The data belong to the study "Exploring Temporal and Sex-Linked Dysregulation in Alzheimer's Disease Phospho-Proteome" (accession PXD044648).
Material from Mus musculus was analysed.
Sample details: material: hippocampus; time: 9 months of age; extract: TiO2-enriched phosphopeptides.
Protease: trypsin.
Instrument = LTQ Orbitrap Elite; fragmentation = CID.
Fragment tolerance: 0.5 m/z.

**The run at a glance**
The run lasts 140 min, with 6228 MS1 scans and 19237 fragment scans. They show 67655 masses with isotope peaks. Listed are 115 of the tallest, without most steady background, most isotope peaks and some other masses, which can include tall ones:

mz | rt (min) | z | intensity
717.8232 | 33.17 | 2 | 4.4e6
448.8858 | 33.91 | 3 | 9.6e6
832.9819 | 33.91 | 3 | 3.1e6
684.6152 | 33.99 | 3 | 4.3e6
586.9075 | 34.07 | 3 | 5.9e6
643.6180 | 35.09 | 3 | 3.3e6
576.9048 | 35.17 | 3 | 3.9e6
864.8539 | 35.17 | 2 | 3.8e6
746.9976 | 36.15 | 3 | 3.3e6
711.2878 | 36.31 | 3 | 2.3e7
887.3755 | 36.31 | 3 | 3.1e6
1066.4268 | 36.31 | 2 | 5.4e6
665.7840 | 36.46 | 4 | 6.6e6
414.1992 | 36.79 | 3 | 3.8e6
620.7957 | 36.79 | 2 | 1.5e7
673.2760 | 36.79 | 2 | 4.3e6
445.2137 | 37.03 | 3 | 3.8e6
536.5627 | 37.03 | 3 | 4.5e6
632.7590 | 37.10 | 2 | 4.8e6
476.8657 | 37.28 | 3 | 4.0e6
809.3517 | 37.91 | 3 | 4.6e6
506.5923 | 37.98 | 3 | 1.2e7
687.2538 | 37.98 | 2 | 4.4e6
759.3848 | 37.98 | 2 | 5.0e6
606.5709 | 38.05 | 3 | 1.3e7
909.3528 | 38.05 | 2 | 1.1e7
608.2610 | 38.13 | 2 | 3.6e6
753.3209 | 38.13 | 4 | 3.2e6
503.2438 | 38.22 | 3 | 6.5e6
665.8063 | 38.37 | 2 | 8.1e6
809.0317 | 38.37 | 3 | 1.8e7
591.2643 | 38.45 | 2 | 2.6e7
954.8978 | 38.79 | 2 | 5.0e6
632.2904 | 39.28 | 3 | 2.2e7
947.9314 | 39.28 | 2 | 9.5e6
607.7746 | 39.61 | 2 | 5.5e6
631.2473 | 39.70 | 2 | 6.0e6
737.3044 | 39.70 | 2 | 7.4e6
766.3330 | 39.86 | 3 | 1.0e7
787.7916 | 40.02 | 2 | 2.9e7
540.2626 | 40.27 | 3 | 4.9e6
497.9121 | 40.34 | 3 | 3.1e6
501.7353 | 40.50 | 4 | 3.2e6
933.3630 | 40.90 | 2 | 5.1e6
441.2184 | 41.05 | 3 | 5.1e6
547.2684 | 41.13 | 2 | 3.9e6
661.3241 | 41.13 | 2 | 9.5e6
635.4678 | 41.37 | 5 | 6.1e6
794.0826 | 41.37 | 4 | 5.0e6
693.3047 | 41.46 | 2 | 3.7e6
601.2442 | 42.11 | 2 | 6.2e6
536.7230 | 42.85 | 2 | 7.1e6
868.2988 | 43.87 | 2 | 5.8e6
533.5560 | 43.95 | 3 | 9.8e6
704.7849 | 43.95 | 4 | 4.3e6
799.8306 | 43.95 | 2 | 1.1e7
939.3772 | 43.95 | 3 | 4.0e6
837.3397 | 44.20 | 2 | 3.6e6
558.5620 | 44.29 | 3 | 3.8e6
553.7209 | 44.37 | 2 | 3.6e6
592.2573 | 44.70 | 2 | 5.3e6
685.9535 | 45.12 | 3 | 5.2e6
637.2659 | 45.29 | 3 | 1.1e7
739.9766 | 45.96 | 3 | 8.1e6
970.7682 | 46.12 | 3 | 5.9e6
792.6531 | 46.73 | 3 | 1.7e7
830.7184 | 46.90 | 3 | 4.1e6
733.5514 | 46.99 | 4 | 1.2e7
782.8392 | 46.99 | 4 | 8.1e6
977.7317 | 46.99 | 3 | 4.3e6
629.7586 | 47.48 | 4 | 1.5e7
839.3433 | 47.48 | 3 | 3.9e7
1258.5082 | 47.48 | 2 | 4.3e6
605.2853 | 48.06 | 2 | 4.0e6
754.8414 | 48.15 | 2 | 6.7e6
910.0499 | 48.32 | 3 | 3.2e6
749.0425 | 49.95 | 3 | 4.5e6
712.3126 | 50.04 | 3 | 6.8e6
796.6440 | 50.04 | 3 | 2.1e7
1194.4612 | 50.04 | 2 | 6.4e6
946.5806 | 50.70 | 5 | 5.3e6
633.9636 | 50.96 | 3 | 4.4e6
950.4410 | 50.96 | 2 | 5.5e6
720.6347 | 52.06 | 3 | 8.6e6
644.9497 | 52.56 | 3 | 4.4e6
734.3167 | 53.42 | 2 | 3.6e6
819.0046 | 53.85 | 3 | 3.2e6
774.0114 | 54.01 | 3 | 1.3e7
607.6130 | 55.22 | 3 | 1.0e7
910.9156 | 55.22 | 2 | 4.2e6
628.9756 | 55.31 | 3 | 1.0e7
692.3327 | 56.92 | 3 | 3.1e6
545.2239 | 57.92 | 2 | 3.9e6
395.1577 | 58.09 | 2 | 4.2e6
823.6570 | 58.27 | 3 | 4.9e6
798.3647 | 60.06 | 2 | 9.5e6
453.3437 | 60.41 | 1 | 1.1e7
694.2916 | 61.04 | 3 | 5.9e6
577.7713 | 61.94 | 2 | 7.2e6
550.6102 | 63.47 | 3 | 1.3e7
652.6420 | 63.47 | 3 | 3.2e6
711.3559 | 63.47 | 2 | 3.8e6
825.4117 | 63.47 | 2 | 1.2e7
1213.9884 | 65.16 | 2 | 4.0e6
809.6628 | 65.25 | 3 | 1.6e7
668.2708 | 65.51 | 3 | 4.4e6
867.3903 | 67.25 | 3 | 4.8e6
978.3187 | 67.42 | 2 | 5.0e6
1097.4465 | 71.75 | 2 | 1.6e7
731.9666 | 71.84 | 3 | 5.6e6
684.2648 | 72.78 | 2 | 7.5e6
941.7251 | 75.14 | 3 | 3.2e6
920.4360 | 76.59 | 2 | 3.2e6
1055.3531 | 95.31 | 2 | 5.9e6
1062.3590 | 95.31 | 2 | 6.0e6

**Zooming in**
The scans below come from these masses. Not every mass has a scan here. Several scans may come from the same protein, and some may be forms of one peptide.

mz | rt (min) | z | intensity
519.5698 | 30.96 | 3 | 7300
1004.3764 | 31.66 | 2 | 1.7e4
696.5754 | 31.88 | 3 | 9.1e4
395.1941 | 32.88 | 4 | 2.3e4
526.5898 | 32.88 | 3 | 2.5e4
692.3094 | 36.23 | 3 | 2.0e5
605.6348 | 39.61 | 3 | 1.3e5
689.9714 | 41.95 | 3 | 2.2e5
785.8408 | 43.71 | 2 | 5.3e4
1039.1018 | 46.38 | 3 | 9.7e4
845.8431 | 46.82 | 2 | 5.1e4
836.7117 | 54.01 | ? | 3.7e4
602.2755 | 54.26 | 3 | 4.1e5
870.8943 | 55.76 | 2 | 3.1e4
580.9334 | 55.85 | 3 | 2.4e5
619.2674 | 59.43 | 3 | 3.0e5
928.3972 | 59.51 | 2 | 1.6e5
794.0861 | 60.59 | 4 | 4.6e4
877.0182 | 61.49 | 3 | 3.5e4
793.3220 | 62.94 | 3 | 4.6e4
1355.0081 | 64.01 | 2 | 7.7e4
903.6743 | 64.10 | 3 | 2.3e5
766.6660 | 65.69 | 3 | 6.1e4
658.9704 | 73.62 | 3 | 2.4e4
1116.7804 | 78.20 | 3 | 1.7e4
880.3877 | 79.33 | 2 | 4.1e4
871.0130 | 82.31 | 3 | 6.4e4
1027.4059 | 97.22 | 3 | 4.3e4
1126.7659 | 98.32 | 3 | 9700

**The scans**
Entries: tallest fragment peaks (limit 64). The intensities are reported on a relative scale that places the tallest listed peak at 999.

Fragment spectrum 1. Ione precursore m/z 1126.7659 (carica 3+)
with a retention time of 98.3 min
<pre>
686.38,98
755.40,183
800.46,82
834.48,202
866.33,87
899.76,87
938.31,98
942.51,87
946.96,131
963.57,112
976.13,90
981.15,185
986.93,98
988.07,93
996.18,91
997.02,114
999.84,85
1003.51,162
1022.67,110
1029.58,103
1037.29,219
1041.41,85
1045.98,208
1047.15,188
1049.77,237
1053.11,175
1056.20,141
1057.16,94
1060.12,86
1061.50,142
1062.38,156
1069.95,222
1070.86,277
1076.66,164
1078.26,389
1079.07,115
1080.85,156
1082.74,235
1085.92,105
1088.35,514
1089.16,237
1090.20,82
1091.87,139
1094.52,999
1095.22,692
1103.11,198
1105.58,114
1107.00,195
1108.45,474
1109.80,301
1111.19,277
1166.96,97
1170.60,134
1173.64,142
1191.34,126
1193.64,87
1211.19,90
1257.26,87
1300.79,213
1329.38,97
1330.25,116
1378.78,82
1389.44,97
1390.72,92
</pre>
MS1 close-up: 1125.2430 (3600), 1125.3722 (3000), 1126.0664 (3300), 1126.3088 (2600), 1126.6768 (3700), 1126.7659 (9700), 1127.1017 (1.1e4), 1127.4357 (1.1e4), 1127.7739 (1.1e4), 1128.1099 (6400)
Proposed sequence: unknown

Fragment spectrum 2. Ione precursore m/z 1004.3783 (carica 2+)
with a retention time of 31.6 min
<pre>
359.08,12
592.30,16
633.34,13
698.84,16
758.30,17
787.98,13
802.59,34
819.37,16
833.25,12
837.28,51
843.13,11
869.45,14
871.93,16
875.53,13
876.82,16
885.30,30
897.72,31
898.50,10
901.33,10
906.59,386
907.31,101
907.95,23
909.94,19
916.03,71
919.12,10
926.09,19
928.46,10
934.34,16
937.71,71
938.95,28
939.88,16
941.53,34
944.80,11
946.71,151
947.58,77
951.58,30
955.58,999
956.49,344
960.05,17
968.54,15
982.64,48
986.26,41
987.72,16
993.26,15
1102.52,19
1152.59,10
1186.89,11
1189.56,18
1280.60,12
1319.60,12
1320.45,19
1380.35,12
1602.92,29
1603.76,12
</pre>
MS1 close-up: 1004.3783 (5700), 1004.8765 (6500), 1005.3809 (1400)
Proposed sequence: THS(+79.97)REQSSQES(+79.97)GEETR
P(correct): 65%
Runners-up: T(+79.97)HSREQSSQES(+79.97)GEETR (prob. 10%); THS(+79.97)REQSSQESGEET(+79.97)R (prob. 10%); THSREQS(+79.97)SQES(+79.97)GEETR (prob. 5%)
The peaks do not settle the modification site.
Source protein: Secretogranin-1 (Chgb, P16014)
Fragment matches, assuming the first:
885.30 → y14^2
906.59 → b7
955.58 → p-98^2
1152.59 → b10-98
1319.60 → b11-98
1602.92 → y13

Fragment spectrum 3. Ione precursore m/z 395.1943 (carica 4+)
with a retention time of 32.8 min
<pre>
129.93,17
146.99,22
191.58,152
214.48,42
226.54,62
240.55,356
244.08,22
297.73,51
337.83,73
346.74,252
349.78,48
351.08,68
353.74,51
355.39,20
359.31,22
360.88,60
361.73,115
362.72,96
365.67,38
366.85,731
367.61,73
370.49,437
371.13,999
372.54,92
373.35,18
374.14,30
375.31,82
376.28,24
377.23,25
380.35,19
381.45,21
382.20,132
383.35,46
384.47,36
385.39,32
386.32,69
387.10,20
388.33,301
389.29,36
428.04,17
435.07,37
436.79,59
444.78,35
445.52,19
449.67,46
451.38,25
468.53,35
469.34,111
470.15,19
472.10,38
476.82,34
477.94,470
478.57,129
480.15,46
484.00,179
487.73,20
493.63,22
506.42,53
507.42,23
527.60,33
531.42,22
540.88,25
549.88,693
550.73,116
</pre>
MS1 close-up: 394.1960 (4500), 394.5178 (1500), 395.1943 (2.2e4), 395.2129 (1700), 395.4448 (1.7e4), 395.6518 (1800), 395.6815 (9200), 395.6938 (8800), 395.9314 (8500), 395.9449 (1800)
Proposed sequence: RRS(+79.97)PEQGRPSAEK
P(correct): 85%
Runners-up: none close
Source protein: Protein FAM117B (Fam117b, Q3U3E2)
Fragment matches:
191.58 → b3-98^2
240.55 → b3^2 or b4-98^2
366.85 → y10^3
371.13 → p-98^4
372.54 → y7^2
382.20 → b3-98
383.35 → b3-98 13C
477.94 → b12^3
480.15 → b3
531.42 → y5
549.88 → y10^2

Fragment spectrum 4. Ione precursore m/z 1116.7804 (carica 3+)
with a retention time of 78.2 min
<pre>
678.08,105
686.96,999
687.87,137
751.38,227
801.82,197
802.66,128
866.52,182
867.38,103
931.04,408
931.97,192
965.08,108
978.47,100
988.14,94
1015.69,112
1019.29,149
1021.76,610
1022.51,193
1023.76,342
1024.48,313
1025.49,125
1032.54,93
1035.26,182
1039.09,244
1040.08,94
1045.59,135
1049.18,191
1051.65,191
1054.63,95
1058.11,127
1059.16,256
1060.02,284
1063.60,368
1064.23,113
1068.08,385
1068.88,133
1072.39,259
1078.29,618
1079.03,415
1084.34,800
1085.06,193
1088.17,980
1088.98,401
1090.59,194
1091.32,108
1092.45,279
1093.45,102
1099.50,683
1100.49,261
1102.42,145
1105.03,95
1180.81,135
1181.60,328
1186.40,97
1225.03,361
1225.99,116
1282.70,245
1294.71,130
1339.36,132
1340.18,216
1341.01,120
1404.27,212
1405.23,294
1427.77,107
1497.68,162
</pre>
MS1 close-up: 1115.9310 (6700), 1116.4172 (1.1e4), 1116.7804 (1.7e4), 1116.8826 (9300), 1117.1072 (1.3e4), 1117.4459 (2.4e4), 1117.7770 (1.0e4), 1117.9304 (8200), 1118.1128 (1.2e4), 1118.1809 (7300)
Proposed sequence: TS(+79.97)SWEDDSWGAWEETEPREPEEEGNTSK
P(correct): 35%
Runners-up: TSS(+79.97)WEDDSWGAWEETEPREPEEEGNTSK (prob. 30%); T(+79.97)SSWEDDSWGAWEETEPREPEEEGNTSK (prob. 20%)
The peaks do not settle the modification site.
Source protein: Rab3 GTPase-activating protein non-catalytic subunit (Rab3gap2, Q8BMG7)
Fragment matches, assuming the first:
686.96 → y12^2
751.38 → y13^2
801.82 → y14^2
866.52 → y15^2
931.04 → y16^2
988.14 → b8
1023.76 → y17^2
1084.34 → p-98^3
1088.17 → y19^2
1102.42 → y10-17
1225.03 → y21^2
1404.27 → y24^2

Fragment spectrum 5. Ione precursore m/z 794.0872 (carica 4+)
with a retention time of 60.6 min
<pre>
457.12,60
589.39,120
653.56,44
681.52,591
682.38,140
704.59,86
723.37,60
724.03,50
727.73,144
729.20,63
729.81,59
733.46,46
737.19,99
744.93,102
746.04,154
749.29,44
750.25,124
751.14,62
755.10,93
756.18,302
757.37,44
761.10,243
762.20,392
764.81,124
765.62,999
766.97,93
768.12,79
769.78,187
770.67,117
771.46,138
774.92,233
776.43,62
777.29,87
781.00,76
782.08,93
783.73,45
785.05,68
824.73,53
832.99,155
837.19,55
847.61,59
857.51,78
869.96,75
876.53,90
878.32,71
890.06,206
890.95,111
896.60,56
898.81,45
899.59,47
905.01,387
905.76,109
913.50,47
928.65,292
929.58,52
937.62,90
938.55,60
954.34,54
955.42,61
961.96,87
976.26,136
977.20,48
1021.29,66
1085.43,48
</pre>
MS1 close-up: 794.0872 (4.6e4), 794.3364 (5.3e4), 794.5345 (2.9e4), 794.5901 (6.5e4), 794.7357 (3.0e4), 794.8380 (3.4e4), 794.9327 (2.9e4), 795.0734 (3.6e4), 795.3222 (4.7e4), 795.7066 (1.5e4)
Proposed sequence: C(+57.02)SDVSELSSS(+79.97)PPGPYHQEPYMSKPEER
P(correct): 50%
Runners-up: C(+57.02)S(+79.97)DVSELSSSPPGPYHQEPYMSKPEER (prob. 15%); C(+57.02)SDVS(+79.97)ELSSSPPGPYHQEPYMSKPEER (prob. 15%); C(+57.02)SDVSELSS(+79.97)SPPGPYHQEPYMSKPEER (prob. 10%)
The peaks do not settle the modification site.
Source protein: 5'-AMP-activated protein kinase subunit beta-1 (Prkab1, Q9R078)
Fragment matches, assuming the first:
681.52 → y17^3
737.19 → y18^3
769.78 → p-98^4
832.99 → y21^3
847.61 → y13^2
876.53 → y7
878.32 → b8
905.01 → y23^3
976.26 → y25^3

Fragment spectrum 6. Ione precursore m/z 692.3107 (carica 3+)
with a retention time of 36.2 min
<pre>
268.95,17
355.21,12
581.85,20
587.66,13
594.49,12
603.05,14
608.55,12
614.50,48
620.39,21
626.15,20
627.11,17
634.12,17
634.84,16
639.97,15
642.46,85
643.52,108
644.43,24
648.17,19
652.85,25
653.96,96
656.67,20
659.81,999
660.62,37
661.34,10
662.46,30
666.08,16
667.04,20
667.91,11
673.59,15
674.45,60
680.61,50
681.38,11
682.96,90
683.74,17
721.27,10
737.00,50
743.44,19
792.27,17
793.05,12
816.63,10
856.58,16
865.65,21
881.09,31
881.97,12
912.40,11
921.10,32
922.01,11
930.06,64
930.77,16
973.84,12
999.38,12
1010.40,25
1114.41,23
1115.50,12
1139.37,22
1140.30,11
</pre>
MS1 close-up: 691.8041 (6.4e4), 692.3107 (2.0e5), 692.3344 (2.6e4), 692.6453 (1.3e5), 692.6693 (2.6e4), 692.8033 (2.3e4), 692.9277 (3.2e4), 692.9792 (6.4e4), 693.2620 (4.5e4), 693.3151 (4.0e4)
Proposed sequence: SEEEQSSAS(+79.97)VKKDETNVK
P(correct): 40%
Runners-up: SEEEQSS(+79.97)ASVKKDETNVK (prob. 30%); SEEEQSSASVKKDET(+79.97)NVK (prob. 15%); SEEEQS(+79.97)SASVKKDETNVK (prob. 5%)
The peaks do not settle the modification site.
Source protein: Heterogeneous nuclear ribonucleoproteins C1/C2 (Hnrnpc, Q9Z204)
Fragment matches, assuming the first:
620.39 → y16^3
643.52 → b17^3
659.81 → p-98^3
737.00 → y13^2
865.65 → y15^2
881.09 → y16-98^2
921.10 → y16-18^2
930.06 → y16^2
1114.41 → b10
1115.50 → b10 13C

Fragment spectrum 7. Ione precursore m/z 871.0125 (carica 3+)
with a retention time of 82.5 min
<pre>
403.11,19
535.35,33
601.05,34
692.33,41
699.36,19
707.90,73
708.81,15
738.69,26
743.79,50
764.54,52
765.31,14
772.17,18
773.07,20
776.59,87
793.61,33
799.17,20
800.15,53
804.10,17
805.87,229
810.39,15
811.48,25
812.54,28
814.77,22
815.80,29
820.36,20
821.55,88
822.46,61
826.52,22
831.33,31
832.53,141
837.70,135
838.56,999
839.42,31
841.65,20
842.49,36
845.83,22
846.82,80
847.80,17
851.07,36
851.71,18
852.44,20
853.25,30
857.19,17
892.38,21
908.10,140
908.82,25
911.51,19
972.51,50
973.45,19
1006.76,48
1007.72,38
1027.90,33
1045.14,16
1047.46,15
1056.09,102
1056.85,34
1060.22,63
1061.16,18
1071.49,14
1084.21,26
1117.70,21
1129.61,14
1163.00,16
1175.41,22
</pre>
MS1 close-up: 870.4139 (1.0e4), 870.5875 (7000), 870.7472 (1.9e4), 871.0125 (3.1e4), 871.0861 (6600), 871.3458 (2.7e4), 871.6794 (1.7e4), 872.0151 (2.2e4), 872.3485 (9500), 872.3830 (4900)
Proposed sequence: ADS(+79.97)FS(+79.97)EGDDLSQGHLAEPC(+57.02)FLR
P(correct): 90%
Runners-up: none close
Source protein: Brain-enriched guanylate kinase-associated protein (Begain, Q68EF6)
Fragment matches:
692.33 → y5
707.90 → y12^2
764.54 → y13^2
776.59 → y20-98^3
811.48 → b15-98^2
821.55 → y6
838.56 → p-98^3
846.82 → b16-98^2
892.38 → y7
908.10 → y16^2
972.51 → y17^2
1056.09 → y18^2
1084.21 → b9

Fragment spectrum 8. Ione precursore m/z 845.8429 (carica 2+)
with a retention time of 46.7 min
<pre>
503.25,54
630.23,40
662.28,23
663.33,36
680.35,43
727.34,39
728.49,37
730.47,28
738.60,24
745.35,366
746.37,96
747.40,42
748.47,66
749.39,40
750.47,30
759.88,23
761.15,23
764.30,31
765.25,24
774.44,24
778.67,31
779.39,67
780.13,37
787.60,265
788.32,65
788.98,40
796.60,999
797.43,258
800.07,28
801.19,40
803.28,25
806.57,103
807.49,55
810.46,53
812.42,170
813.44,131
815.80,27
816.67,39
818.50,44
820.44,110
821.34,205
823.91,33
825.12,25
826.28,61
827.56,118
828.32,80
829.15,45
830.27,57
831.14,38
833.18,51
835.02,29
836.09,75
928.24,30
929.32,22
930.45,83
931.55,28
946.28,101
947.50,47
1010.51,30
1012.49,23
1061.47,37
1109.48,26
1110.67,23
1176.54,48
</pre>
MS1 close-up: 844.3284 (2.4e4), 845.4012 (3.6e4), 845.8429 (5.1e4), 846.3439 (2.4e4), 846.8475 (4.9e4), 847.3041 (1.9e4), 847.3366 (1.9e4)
Proposed sequence: S(+79.97)M(+15.99)SLDMGQPSQANTK
P(correct): 60%
Runners-up: SM(+15.99)S(+79.97)LDMGQPSQANTK (prob. 25%)
The peaks do not settle the modification site.
Source protein: Neurofibromin (Nf1, Q04690)
Fragment matches, assuming the first:
663.33 → b6-98
727.34 → y7-18
745.35 → y7
746.37 → y7 13C
761.15 → b6
796.60 → p-98^2
928.24 → b8-18
930.45 → y9
931.55 → y9 13C
946.28 → b8
1061.47 → y10
1176.54 → y11

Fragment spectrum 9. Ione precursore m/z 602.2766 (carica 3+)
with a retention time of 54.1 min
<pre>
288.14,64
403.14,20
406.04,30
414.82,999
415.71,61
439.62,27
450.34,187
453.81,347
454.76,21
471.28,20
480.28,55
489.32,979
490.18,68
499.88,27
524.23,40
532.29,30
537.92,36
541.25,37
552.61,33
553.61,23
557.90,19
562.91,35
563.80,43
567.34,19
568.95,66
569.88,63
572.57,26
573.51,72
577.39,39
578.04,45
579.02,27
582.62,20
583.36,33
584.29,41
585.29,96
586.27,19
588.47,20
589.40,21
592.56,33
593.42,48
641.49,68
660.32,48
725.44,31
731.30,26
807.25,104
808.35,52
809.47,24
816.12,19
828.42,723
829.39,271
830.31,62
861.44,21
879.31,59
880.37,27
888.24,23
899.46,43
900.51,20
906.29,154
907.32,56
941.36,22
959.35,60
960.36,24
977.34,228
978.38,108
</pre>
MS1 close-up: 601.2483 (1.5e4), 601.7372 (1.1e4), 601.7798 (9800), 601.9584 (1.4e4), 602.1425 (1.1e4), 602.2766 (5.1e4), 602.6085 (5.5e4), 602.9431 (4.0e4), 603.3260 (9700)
Proposed sequence: STS(+79.97)PAPADVAPAQEDLR
P(correct): 65%
Runners-up: S(+79.97)TSPAPADVAPAQEDLR (prob. 25%); ST(+79.97)SPAPADVAPAQEDLR (prob. 10%)
The peaks do not settle the modification site.
Source protein: Ras GTPase-activating protein-binding protein 1 (G3bp1, P97855)
Fragment matches, assuming the first:
288.14 → y2
403.14 → y3
414.82 → y7^2
450.34 → y8^2
453.81 → b9^2
489.32 → b10^2
532.29 → y4
660.32 → y5
725.44 → y14^2
731.30 → y6
807.25 → b8
828.42 → y7
829.39 → y7 13C
879.31 → b10-98
880.37 → b10-98 13C
899.46 → y8
900.51 → y8 13C
906.29 → b9
907.32 → b9 13C
959.35 → b10-18
960.36 → b10-18 13C
977.34 → b10
978.38 → b10 13C

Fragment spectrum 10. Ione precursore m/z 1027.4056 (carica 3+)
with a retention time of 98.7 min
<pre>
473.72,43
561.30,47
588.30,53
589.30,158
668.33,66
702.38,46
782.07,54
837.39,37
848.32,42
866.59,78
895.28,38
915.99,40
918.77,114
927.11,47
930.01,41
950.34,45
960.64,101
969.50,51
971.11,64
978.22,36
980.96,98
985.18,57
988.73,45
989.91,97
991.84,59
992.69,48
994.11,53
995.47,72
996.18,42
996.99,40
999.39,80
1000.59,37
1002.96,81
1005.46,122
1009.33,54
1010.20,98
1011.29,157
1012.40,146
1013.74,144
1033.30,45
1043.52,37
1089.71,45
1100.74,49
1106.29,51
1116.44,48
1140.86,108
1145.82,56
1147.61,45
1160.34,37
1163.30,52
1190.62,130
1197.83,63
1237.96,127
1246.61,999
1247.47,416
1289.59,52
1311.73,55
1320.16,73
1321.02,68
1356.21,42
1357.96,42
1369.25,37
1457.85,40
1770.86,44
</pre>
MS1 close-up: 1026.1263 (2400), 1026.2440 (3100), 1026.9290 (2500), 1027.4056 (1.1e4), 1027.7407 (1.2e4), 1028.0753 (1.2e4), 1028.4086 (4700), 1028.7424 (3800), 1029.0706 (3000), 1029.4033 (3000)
Proposed sequence: AWALFPPSDDYDDT(+79.97)DDDDPFNPQESK
P(correct): 50%
Runners-up: AWALFPPSDDY(+79.97)DDTDDDDPFNPQESK (prob. 25%); AWALFPPS(+79.97)DDYDDTDDDDPFNPQESK (prob. 15%)
The peaks do not settle the modification site.
Source protein: Protein tweety homolog 1 (Ttyh1, Q9D3A9)
Fragment matches, assuming the first:
473.72 → y8^2
588.30 → y5
589.30 → b5
668.33 → b6-18
702.38 → y6
999.39 → y17-98^2
1010.20 → b17^2
1043.52 → y9-18
1116.44 → b19^2
1246.61 → y21^2 or b22-98^2
1320.16 → y22^2

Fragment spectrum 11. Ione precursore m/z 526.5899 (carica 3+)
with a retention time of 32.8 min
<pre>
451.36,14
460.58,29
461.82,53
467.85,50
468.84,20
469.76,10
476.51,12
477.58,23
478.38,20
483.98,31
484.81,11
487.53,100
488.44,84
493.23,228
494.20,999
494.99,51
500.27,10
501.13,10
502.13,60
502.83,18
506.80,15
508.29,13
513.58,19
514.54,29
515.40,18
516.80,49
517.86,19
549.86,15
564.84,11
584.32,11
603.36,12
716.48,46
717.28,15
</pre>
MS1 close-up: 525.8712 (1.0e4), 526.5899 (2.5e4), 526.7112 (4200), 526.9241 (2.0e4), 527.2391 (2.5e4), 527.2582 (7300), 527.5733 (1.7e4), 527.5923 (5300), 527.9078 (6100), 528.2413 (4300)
Proposed sequence: none found

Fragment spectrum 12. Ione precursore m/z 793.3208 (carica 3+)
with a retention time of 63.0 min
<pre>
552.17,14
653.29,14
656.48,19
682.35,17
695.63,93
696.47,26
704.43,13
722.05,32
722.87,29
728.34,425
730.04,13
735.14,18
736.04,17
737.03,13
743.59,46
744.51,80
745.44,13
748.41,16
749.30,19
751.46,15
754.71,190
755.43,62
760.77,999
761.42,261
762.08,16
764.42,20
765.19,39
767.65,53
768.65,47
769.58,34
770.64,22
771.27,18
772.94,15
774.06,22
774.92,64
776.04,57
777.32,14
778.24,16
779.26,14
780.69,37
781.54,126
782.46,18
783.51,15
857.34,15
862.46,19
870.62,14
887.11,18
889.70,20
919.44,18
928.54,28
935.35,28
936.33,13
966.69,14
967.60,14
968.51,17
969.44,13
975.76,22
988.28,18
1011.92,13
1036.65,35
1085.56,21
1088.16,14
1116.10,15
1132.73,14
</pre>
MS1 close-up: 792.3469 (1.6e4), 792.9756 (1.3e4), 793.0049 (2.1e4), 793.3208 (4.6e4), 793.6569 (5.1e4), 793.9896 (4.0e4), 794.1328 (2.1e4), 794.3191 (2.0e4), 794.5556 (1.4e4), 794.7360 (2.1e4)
Proposed sequence: HAFS(+79.97)PVASVESAS(+79.97)GETLHS(+79.97)PK
P(correct): 20%
Runners-up: HAFS(+79.97)PVASVESASGET(+79.97)LHS(+79.97)PK (prob. 15%); HAFS(+79.97)PVASVES(+79.97)ASGETLHS(+79.97)PK (prob. 15%); HAFS(+79.97)PVAS(+79.97)VESASGETLHS(+79.97)PK (prob. 5%)
The peaks do not settle the modification site.
Source protein: Alpha-2-HS-glycoprotein (Ahsg, P29699), if the peptide is right
Fragment matches, assuming the first:
695.63 → b14-98^2
744.51 → b14^2
760.77 → p-98^3
781.54 → y15-98^2
928.54 → y17^2
935.35 → b18-98^2
1036.65 → y19-98^2
1085.56 → y19^2

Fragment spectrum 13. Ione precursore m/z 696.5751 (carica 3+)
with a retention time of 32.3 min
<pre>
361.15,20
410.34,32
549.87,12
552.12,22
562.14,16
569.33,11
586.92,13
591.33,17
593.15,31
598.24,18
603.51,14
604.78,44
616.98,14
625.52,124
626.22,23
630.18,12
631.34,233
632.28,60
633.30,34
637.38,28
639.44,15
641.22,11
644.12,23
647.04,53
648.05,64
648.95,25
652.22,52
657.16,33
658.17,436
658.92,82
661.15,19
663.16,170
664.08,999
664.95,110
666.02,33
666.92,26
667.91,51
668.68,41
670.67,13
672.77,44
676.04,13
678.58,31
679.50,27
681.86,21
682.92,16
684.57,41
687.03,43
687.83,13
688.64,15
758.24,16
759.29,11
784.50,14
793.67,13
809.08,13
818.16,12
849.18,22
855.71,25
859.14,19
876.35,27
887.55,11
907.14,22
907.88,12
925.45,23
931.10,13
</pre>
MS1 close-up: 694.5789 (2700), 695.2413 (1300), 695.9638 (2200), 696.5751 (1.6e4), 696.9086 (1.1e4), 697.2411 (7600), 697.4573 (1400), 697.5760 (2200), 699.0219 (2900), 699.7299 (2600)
Proposed sequence: THS(+79.97)REQSS(+79.97)QES(+79.97)GEETR
P(correct): 25%
Runners-up: THS(+79.97)REQSS(+79.97)QESGEET(+79.97)R (prob. 10%); THSREQS(+79.97)S(+79.97)QES(+79.97)GEETR (prob. 10%); THS(+79.97)REQS(+79.97)SQES(+79.97)GEETR (prob. 10%)
The peaks do not settle the modification site.
Source protein: Secretogranin-1 (Chgb, P16014), if the peptide is right
Fragment matches, assuming the first:
361.15 → b6-98^2
552.12 → b9-98^2
663.16 → y15^3 or a5
664.08 → p-98^3
876.35 → y14-98^2
925.45 → y14^2

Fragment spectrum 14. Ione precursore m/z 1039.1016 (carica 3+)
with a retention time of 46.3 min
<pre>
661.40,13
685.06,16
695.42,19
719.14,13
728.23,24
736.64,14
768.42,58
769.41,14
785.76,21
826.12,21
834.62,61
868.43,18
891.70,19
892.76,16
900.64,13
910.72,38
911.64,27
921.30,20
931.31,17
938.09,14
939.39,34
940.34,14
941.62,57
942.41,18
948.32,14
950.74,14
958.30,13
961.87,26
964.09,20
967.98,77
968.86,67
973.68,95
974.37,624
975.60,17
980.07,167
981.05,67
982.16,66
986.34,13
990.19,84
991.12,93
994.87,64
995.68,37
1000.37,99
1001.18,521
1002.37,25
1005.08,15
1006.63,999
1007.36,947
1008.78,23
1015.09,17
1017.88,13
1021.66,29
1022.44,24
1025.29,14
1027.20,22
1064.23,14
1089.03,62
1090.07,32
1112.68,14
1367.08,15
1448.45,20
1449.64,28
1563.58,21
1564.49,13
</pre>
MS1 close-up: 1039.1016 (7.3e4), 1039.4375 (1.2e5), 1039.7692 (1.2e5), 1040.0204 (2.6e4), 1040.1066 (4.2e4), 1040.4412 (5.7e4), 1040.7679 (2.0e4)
Proposed sequence: WT(+79.97)EGGGHSREGVDDQESLRPSNQQAS(+79.97)K
P(correct): 30%
Runners-up: WTEGGGHS(+79.97)REGVDDQESLRPSNQQAS(+79.97)K (prob. 20%); WT(+79.97)EGGGHSREGVDDQESLRPS(+79.97)NQQASK (prob. 15%); WTEGGGHS(+79.97)REGVDDQESLRPS(+79.97)NQQASK (prob. 10%)
The peaks do not settle the modification site.
Source protein: Secretogranin-1 (Chgb, P16014)
Fragment matches, assuming the first:
834.62 → y14^2
939.39 → y8
940.34 → y8 13C
941.62 → y16^2
961.87 → b18-98^2
1006.63 → p-98^3
1448.45 → b13
1563.58 → b14
1564.49 → b14 13C

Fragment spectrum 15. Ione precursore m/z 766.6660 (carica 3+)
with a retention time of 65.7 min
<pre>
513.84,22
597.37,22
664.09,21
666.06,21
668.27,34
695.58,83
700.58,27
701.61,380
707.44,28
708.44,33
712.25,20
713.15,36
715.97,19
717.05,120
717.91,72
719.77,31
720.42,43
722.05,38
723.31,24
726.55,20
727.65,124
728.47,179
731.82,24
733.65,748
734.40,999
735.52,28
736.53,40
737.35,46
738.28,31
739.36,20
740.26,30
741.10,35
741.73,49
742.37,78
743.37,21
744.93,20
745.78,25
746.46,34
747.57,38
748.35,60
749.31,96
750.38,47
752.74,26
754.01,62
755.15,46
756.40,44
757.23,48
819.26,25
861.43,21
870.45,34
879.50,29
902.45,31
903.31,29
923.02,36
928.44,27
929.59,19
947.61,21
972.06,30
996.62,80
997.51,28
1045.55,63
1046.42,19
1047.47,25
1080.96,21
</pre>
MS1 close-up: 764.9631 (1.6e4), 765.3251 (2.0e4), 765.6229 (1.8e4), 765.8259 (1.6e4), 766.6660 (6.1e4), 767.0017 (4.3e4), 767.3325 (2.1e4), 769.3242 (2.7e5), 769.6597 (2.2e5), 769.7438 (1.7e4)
Proposed sequence: HAFSPVAS(+79.97)VESASGETLHS(+79.97)PK
P(correct): 35%
Runners-up: HAFS(+79.97)PVASVESASGETLHS(+79.97)PK (prob. 25%); HAFSPVASVES(+79.97)ASGETLHS(+79.97)PK (prob. 10%); HAFSPVASVESAS(+79.97)GETLHS(+79.97)PK (prob. 10%)
The peaks do not settle the modification site.
Source protein: Alpha-2-HS-glycoprotein (Ahsg, P29699), if the peptide is right
Fragment matches, assuming the first:
695.58 → b14-18^2
734.40 → p-98^3

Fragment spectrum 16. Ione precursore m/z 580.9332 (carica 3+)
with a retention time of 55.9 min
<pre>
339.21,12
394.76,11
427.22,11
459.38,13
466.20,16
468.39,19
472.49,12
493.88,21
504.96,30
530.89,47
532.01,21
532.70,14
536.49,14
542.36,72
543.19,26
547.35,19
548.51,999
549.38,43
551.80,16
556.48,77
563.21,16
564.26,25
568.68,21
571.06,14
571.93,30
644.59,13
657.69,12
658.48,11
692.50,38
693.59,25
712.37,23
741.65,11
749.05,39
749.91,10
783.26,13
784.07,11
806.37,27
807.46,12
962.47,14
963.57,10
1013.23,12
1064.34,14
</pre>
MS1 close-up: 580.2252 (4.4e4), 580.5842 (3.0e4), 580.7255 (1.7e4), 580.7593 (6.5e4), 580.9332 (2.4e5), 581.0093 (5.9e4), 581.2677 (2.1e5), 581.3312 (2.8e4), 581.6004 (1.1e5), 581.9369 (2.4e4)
Proposed sequence: LDREYEEEIHS(+79.97)LK
P(correct): 99%
Runners-up: none close
Source protein: a variant or close relative of Ras/Rap GTPase-activating protein SynGAP (Syngap1, F6SEU4)
Fragment matches:
504.96 → y11^3
548.51 → p-98^3
564.26 → y4
692.50 → b11-98^2
749.05 → b12-98^2

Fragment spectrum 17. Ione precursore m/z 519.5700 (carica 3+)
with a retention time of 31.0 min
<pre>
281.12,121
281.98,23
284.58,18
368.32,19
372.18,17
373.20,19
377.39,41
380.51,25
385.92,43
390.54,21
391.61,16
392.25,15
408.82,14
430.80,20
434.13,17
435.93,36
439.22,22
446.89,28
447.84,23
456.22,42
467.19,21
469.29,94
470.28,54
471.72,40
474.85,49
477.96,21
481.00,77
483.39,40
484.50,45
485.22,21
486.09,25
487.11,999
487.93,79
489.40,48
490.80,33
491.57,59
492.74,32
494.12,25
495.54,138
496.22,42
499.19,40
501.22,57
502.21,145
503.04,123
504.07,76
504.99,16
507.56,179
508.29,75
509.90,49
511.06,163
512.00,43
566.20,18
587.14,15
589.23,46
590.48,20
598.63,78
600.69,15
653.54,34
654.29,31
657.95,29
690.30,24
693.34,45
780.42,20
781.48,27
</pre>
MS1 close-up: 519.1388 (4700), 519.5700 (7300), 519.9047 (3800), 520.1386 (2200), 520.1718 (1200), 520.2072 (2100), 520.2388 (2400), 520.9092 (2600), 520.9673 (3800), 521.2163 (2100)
Proposed sequence: RTSEDTSSGS(+79.97)PPKK
P(correct): 80%
Runners-up: RTSEDTSS(+79.97)GSPPKK (prob. 5%)
The peaks do not settle the modification site.
Source protein: Apoptosis inhibitor 5 (Api5, O35841)
Fragment matches, assuming the first:
469.29 → y4
487.11 → p-98^3
495.54 → b10-98^2
589.23 → b5
690.30 → b6
693.34 → y6

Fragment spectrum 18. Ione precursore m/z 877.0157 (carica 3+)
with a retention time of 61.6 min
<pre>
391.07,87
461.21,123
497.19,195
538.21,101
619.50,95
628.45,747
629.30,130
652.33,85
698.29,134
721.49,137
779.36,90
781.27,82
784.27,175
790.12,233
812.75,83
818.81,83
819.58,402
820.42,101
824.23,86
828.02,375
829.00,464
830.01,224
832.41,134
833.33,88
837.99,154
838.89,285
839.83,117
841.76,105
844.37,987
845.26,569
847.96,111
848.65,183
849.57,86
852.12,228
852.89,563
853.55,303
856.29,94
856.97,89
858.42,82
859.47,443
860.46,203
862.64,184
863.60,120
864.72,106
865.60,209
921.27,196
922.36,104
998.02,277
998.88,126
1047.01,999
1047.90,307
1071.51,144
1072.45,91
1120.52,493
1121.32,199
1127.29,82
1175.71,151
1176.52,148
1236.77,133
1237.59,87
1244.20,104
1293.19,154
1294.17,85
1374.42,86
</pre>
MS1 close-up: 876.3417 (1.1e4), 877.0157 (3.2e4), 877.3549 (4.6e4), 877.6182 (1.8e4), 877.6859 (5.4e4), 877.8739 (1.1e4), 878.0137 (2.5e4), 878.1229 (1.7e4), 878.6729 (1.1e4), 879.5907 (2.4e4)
Proposed sequence: (+42.01)-MDSDS(+79.97)GEQSEGEPGTAAGPHVFSSK
P(correct): 45%
Runners-up: (+42.01)-MDS(+79.97)DSGEQSEGEPGTAAGPHVFSSK (prob. 30%); (+42.01)-MDSDSGEQS(+79.97)EGEPGTAAGPHVFSSK (prob. 10%)
The peaks do not settle the modification site.
Source protein: Tumor necrosis factor alpha-induced protein 8-like protein 3 (Tnfaip8l3, Q3TBL6)
Fragment matches, assuming the first:
628.45 → y13^2
721.49 → y15^2
781.27 → y23^3
819.58 → y24^3
844.37 → p-98^3
858.42 → y8
1374.42 → b12

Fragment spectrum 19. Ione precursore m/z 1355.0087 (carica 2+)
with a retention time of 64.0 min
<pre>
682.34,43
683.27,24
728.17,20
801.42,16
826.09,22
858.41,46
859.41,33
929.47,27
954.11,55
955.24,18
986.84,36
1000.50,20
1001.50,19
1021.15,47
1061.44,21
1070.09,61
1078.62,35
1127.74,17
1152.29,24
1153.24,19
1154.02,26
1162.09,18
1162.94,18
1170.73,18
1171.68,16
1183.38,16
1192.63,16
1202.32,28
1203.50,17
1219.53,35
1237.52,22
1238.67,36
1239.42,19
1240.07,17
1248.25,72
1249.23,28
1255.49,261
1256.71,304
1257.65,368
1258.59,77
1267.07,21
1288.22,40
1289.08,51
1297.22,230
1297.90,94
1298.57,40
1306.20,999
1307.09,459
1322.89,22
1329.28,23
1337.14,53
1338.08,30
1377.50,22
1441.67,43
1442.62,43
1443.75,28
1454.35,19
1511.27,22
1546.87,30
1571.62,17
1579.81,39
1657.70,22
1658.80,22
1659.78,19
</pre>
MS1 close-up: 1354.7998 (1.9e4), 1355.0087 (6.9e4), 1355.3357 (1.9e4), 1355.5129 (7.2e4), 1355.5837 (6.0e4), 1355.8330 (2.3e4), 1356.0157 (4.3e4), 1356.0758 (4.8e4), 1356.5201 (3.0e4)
Proposed sequence: (+42.01)-MDS(+79.97)DS(+79.97)GEQSEGEPGTAAGPHVFSSK
P(correct): 95%
Runners-up: none close
Source protein: Tumor necrosis factor alpha-induced protein 8-like protein 3 (Tnfaip8l3, Q3TBL6)
Fragment matches:
801.42 → y7
826.09 → b7-98
858.41 → y8
929.47 → y9
954.11 → b8-98
955.24 → b8-98 13C
1000.50 → y10
1070.09 → y21^2
1078.62 → y22-98^2
1219.53 → y24-98^2
1237.52 → y13-18
1255.49 → y13
1297.22 → a11
1306.20 → p-98^2
1441.67 → y15
1442.62 → y15 13C
1454.35 → b12
1657.70 → y17
1658.80 → y17 13C

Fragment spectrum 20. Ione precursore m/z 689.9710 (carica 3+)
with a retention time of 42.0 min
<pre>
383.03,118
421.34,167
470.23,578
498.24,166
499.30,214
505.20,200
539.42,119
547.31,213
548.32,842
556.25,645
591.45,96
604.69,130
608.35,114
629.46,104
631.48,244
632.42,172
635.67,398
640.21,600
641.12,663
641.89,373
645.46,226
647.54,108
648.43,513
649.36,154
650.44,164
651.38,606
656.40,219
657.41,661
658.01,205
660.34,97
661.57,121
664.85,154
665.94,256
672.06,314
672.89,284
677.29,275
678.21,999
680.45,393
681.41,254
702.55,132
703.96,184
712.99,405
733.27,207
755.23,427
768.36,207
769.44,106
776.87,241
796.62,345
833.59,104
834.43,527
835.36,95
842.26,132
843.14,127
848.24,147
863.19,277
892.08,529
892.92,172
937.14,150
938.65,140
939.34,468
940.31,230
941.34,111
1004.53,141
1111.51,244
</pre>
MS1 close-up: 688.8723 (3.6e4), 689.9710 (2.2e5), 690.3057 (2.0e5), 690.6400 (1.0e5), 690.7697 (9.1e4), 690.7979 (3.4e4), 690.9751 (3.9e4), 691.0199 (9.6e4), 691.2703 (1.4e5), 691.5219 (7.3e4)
Proposed sequence: EGVDDQESLRPSNQQAS(+79.97)K
P(correct): 55%
Runners-up: EGVDDQESLRPS(+79.97)NQQASK (prob. 40%)
The peaks do not settle the modification site.
Source protein: Secretogranin-1 (Chgb, P16014)
Fragment matches, assuming the first:
383.03 → b4-18
470.23 → y8^2
548.32 → y9^2
604.69 → y10^2 or b11-18^2
641.12 → y5
648.43 → y11^2
712.99 → y12^2
755.23 → y6
776.87 → y13^2
834.43 → y14^2
892.08 → y15^2
939.34 → y8
940.31 → y8 13C

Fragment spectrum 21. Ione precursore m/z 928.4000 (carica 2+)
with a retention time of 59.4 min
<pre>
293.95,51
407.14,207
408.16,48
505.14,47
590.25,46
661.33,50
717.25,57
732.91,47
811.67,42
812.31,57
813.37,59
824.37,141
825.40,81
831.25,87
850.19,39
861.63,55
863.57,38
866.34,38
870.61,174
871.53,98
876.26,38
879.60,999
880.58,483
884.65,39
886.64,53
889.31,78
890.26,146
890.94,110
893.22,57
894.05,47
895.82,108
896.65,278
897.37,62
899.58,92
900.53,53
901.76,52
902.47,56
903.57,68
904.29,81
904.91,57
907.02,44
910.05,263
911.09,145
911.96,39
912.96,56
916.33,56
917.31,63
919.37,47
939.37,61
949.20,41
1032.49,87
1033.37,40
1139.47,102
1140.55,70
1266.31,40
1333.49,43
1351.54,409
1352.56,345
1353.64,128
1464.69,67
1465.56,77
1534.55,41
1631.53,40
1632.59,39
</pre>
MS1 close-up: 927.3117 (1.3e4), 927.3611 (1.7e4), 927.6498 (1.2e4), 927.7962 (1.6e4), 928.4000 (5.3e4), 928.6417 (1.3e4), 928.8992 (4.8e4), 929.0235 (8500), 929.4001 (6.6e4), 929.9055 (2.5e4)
Proposed sequence: S(+79.97)HSLPN(+0.98)SLDYAQASER
P(correct): 90%
Runners-up: none close
Source protein: Regulator of microtubule dynamics protein 3 (Rmdn3, Q3UJU9)
Fragment matches:
293.95 → b3-98
407.14 → b4-98
408.16 → b4-98 13C
505.14 → b4
590.25 → y5
661.33 → y6
717.25 → b6
732.91 → y13^2
824.37 → y7
825.40 → y7 13C
879.60 → p-98^2
889.31 → a8
917.31 → b8
919.37 → p-18^2
939.37 → y8
1032.49 → b9
1033.37 → b9 13C
1139.47 → y10
1140.55 → y10 13C
1333.49 → y12-18
1351.54 → y12
1352.56 → y12 13C
1464.69 → y13
1465.56 → b13
1534.55 → b14-18

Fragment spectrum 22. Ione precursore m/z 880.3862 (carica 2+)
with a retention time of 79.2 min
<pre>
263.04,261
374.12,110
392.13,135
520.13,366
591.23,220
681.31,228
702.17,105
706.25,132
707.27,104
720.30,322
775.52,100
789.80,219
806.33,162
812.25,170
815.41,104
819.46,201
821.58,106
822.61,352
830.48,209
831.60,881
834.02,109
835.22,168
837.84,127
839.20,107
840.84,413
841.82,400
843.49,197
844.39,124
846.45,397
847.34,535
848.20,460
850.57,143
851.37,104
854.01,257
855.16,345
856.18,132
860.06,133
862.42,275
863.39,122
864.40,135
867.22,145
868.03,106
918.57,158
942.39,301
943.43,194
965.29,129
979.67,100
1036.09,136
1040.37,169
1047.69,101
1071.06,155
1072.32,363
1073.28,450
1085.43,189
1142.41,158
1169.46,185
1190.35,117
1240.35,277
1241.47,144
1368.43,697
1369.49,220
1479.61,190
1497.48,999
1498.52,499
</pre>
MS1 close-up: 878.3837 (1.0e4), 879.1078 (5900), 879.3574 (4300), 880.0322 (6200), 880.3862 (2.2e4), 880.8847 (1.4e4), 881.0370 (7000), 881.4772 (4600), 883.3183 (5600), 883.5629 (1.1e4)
Proposed sequence: DTTDELS(+79.97)VVEAKEPF
P(correct): 85%
Runners-up: DT(+79.97)TDELSVVEAKEPF (prob. 5%); DTT(+79.97)DELSVVEAKEPF (prob. 5%)
The peaks do not settle the modification site.
Source protein: Gap junction gamma-3 protein (Gjc3, Q921C1)
Fragment matches, assuming the first:
263.04 → y2
374.12 → y3-18
392.13 → y3
520.13 → y4
591.23 → y5
702.17 → y6-18
720.30 → y6
822.61 → y14^2
831.60 → p-98^2
942.39 → b9-98
943.43 → b9-98 13C
1040.37 → b9
1085.43 → y9
1142.41 → b11-98
1169.46 → b10
1240.35 → b11
1241.47 → b11 13C
1368.43 → b12
1369.49 → b12 13C
1497.48 → b13
1498.52 → b13 13C

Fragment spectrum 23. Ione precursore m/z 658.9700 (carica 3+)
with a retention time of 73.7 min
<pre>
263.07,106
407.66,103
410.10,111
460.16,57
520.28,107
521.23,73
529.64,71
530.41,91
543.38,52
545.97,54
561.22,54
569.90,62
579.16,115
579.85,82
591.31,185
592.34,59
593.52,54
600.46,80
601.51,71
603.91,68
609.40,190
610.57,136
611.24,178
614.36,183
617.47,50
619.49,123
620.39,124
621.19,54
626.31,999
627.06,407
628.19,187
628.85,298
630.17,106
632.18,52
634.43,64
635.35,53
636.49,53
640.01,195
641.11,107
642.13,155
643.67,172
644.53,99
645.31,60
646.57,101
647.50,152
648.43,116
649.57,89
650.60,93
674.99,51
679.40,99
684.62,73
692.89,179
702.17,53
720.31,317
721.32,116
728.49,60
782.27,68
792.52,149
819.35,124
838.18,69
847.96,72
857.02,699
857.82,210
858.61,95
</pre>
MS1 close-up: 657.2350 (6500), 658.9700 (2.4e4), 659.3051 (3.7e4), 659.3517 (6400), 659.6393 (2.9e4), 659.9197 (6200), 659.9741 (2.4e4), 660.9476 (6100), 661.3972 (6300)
Compared with scan 22, the neutral mass is about 215.13 Da heavier. Shared peaks include that scan's y2, y4, y5 and y6.
Proposed sequence: SKDTTDELS(+79.97)VVEAKEPF
P(correct): 90%
Runners-up: S(+79.97)KDTTDELSVVEAKEPF (prob. 5%)
The peaks do not settle the modification site.
Source protein: Gap junction gamma-3 protein (Gjc3, Q921C1)
Fragment matches, assuming the first:
263.07 → y2
520.28 → y4
543.38 → y9^2
579.16 → b10^2 or b11-98^2
591.31 → y5
592.34 → y5 13C
619.49 → b11-18^2
626.31 → p-98^3
630.17 → b6-18 or y16^3
679.40 → b13-98^2
692.89 → b12^2
720.31 → y6
721.32 → y6 13C
728.49 → b13^2
792.52 → b14^2
819.35 → y7
857.02 → b15^2

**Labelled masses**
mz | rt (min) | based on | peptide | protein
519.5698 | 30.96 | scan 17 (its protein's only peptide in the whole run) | RTSEDTSSGS(+79.97)PPKK (site uncertain) | Api5 (rests on one peptide)
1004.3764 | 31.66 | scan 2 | THS(+79.97)REQSSQES(+79.97)GEETR (site uncertain) | Chgb
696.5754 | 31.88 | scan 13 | THS(+79.97)REQSS(+79.97)QES(+79.97)GEETR (only a guess) | Chgb, if the peptide is right
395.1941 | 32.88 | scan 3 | RRS(+79.97)PEQGRPSAEK | Fam117b
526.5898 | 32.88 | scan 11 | unlabelled | -
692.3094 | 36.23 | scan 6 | SEEEQSSAS(+79.97)VKKDETNVK (site uncertain) | Hnrnpc
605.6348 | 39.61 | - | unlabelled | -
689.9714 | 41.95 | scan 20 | EGVDDQESLRPSNQQAS(+79.97)K (site uncertain) | Chgb
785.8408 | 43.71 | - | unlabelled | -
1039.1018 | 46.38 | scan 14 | WT(+79.97)EGGGHSREGVDDQESLRPSNQQAS(+79.97)K (site uncertain) | Chgb
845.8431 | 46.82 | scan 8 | S(+79.97)M(+15.99)SLDMGQPSQANTK (site uncertain) | Nf1
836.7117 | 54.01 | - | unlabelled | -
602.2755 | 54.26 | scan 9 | STS(+79.97)PAPADVAPAQEDLR (site uncertain) | G3bp1
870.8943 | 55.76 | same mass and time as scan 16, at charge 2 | LDREYEEEIHS(+79.97)LK | a variant or close relative of Syngap1
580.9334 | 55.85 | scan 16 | LDREYEEEIHS(+79.97)LK | a variant or close relative of Syngap1
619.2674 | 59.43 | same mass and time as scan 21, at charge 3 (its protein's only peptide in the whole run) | S(+79.97)HSLPN(+0.98)SLDYAQASER | Rmdn3 (rests on one peptide)
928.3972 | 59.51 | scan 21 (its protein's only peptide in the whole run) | S(+79.97)HSLPN(+0.98)SLDYAQASER | Rmdn3 (rests on one peptide)
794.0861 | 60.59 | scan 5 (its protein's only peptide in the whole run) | C(+57.02)SDVSELSSS(+79.97)PPGPYHQEPYMSKPEER (site uncertain) | Prkab1 (rests on one peptide)
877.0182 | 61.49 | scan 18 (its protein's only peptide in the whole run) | (+42.01)-MDSDS(+79.97)GEQSEGEPGTAAGPHVFSSK (site uncertain) | Tnfaip8l3 (rests on one peptide)
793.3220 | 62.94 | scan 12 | HAFS(+79.97)PVASVESAS(+79.97)GETLHS(+79.97)PK (only a guess) | Ahsg, if the peptide is right
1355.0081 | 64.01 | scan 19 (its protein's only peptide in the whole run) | (+42.01)-MDS(+79.97)DS(+79.97)GEQSEGEPGTAAGPHVFSSK | Tnfaip8l3 (rests on one peptide)
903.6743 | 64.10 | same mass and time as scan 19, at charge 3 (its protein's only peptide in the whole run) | (+42.01)-MDS(+79.97)DS(+79.97)GEQSEGEPGTAAGPHVFSSK | Tnfaip8l3 (rests on one peptide)
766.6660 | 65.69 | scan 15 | HAFSPVAS(+79.97)VESASGETLHS(+79.97)PK (only a guess) | Ahsg, if the peptide is right
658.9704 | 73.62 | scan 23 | SKDTTDELS(+79.97)VVEAKEPF (site uncertain) | Gjc3
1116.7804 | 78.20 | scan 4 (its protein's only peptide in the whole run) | TS(+79.97)SWEDDSWGAWEETEPREPEEEGNTSK (site uncertain) | Rab3gap2 (rests on one peptide)
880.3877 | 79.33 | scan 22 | DTTDELS(+79.97)VVEAKEPF (site uncertain) | Gjc3
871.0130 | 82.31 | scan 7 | ADS(+79.97)FS(+79.97)EGDDLSQGHLAEPC(+57.02)FLR | Begain
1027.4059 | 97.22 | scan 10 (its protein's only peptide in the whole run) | AWALFPPSDDYDDT(+79.97)DDDDPFNPQESK (site uncertain) | Ttyh1 (rests on one peptide)
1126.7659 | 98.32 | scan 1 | unlabelled | -

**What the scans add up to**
- Scans 2, 14 and 20: 3 peptides of Secretogranin-1 (Chgb, P16014). These scans cover residues 122-148 and 227-242 of its 677 residues. Scan 13 may belong here too.
- Scans 22 and 23: 2 peptides of Gap junction gamma-3 protein (Gjc3, Q921C1). These scans cover residues 253-269 of its 269 residues.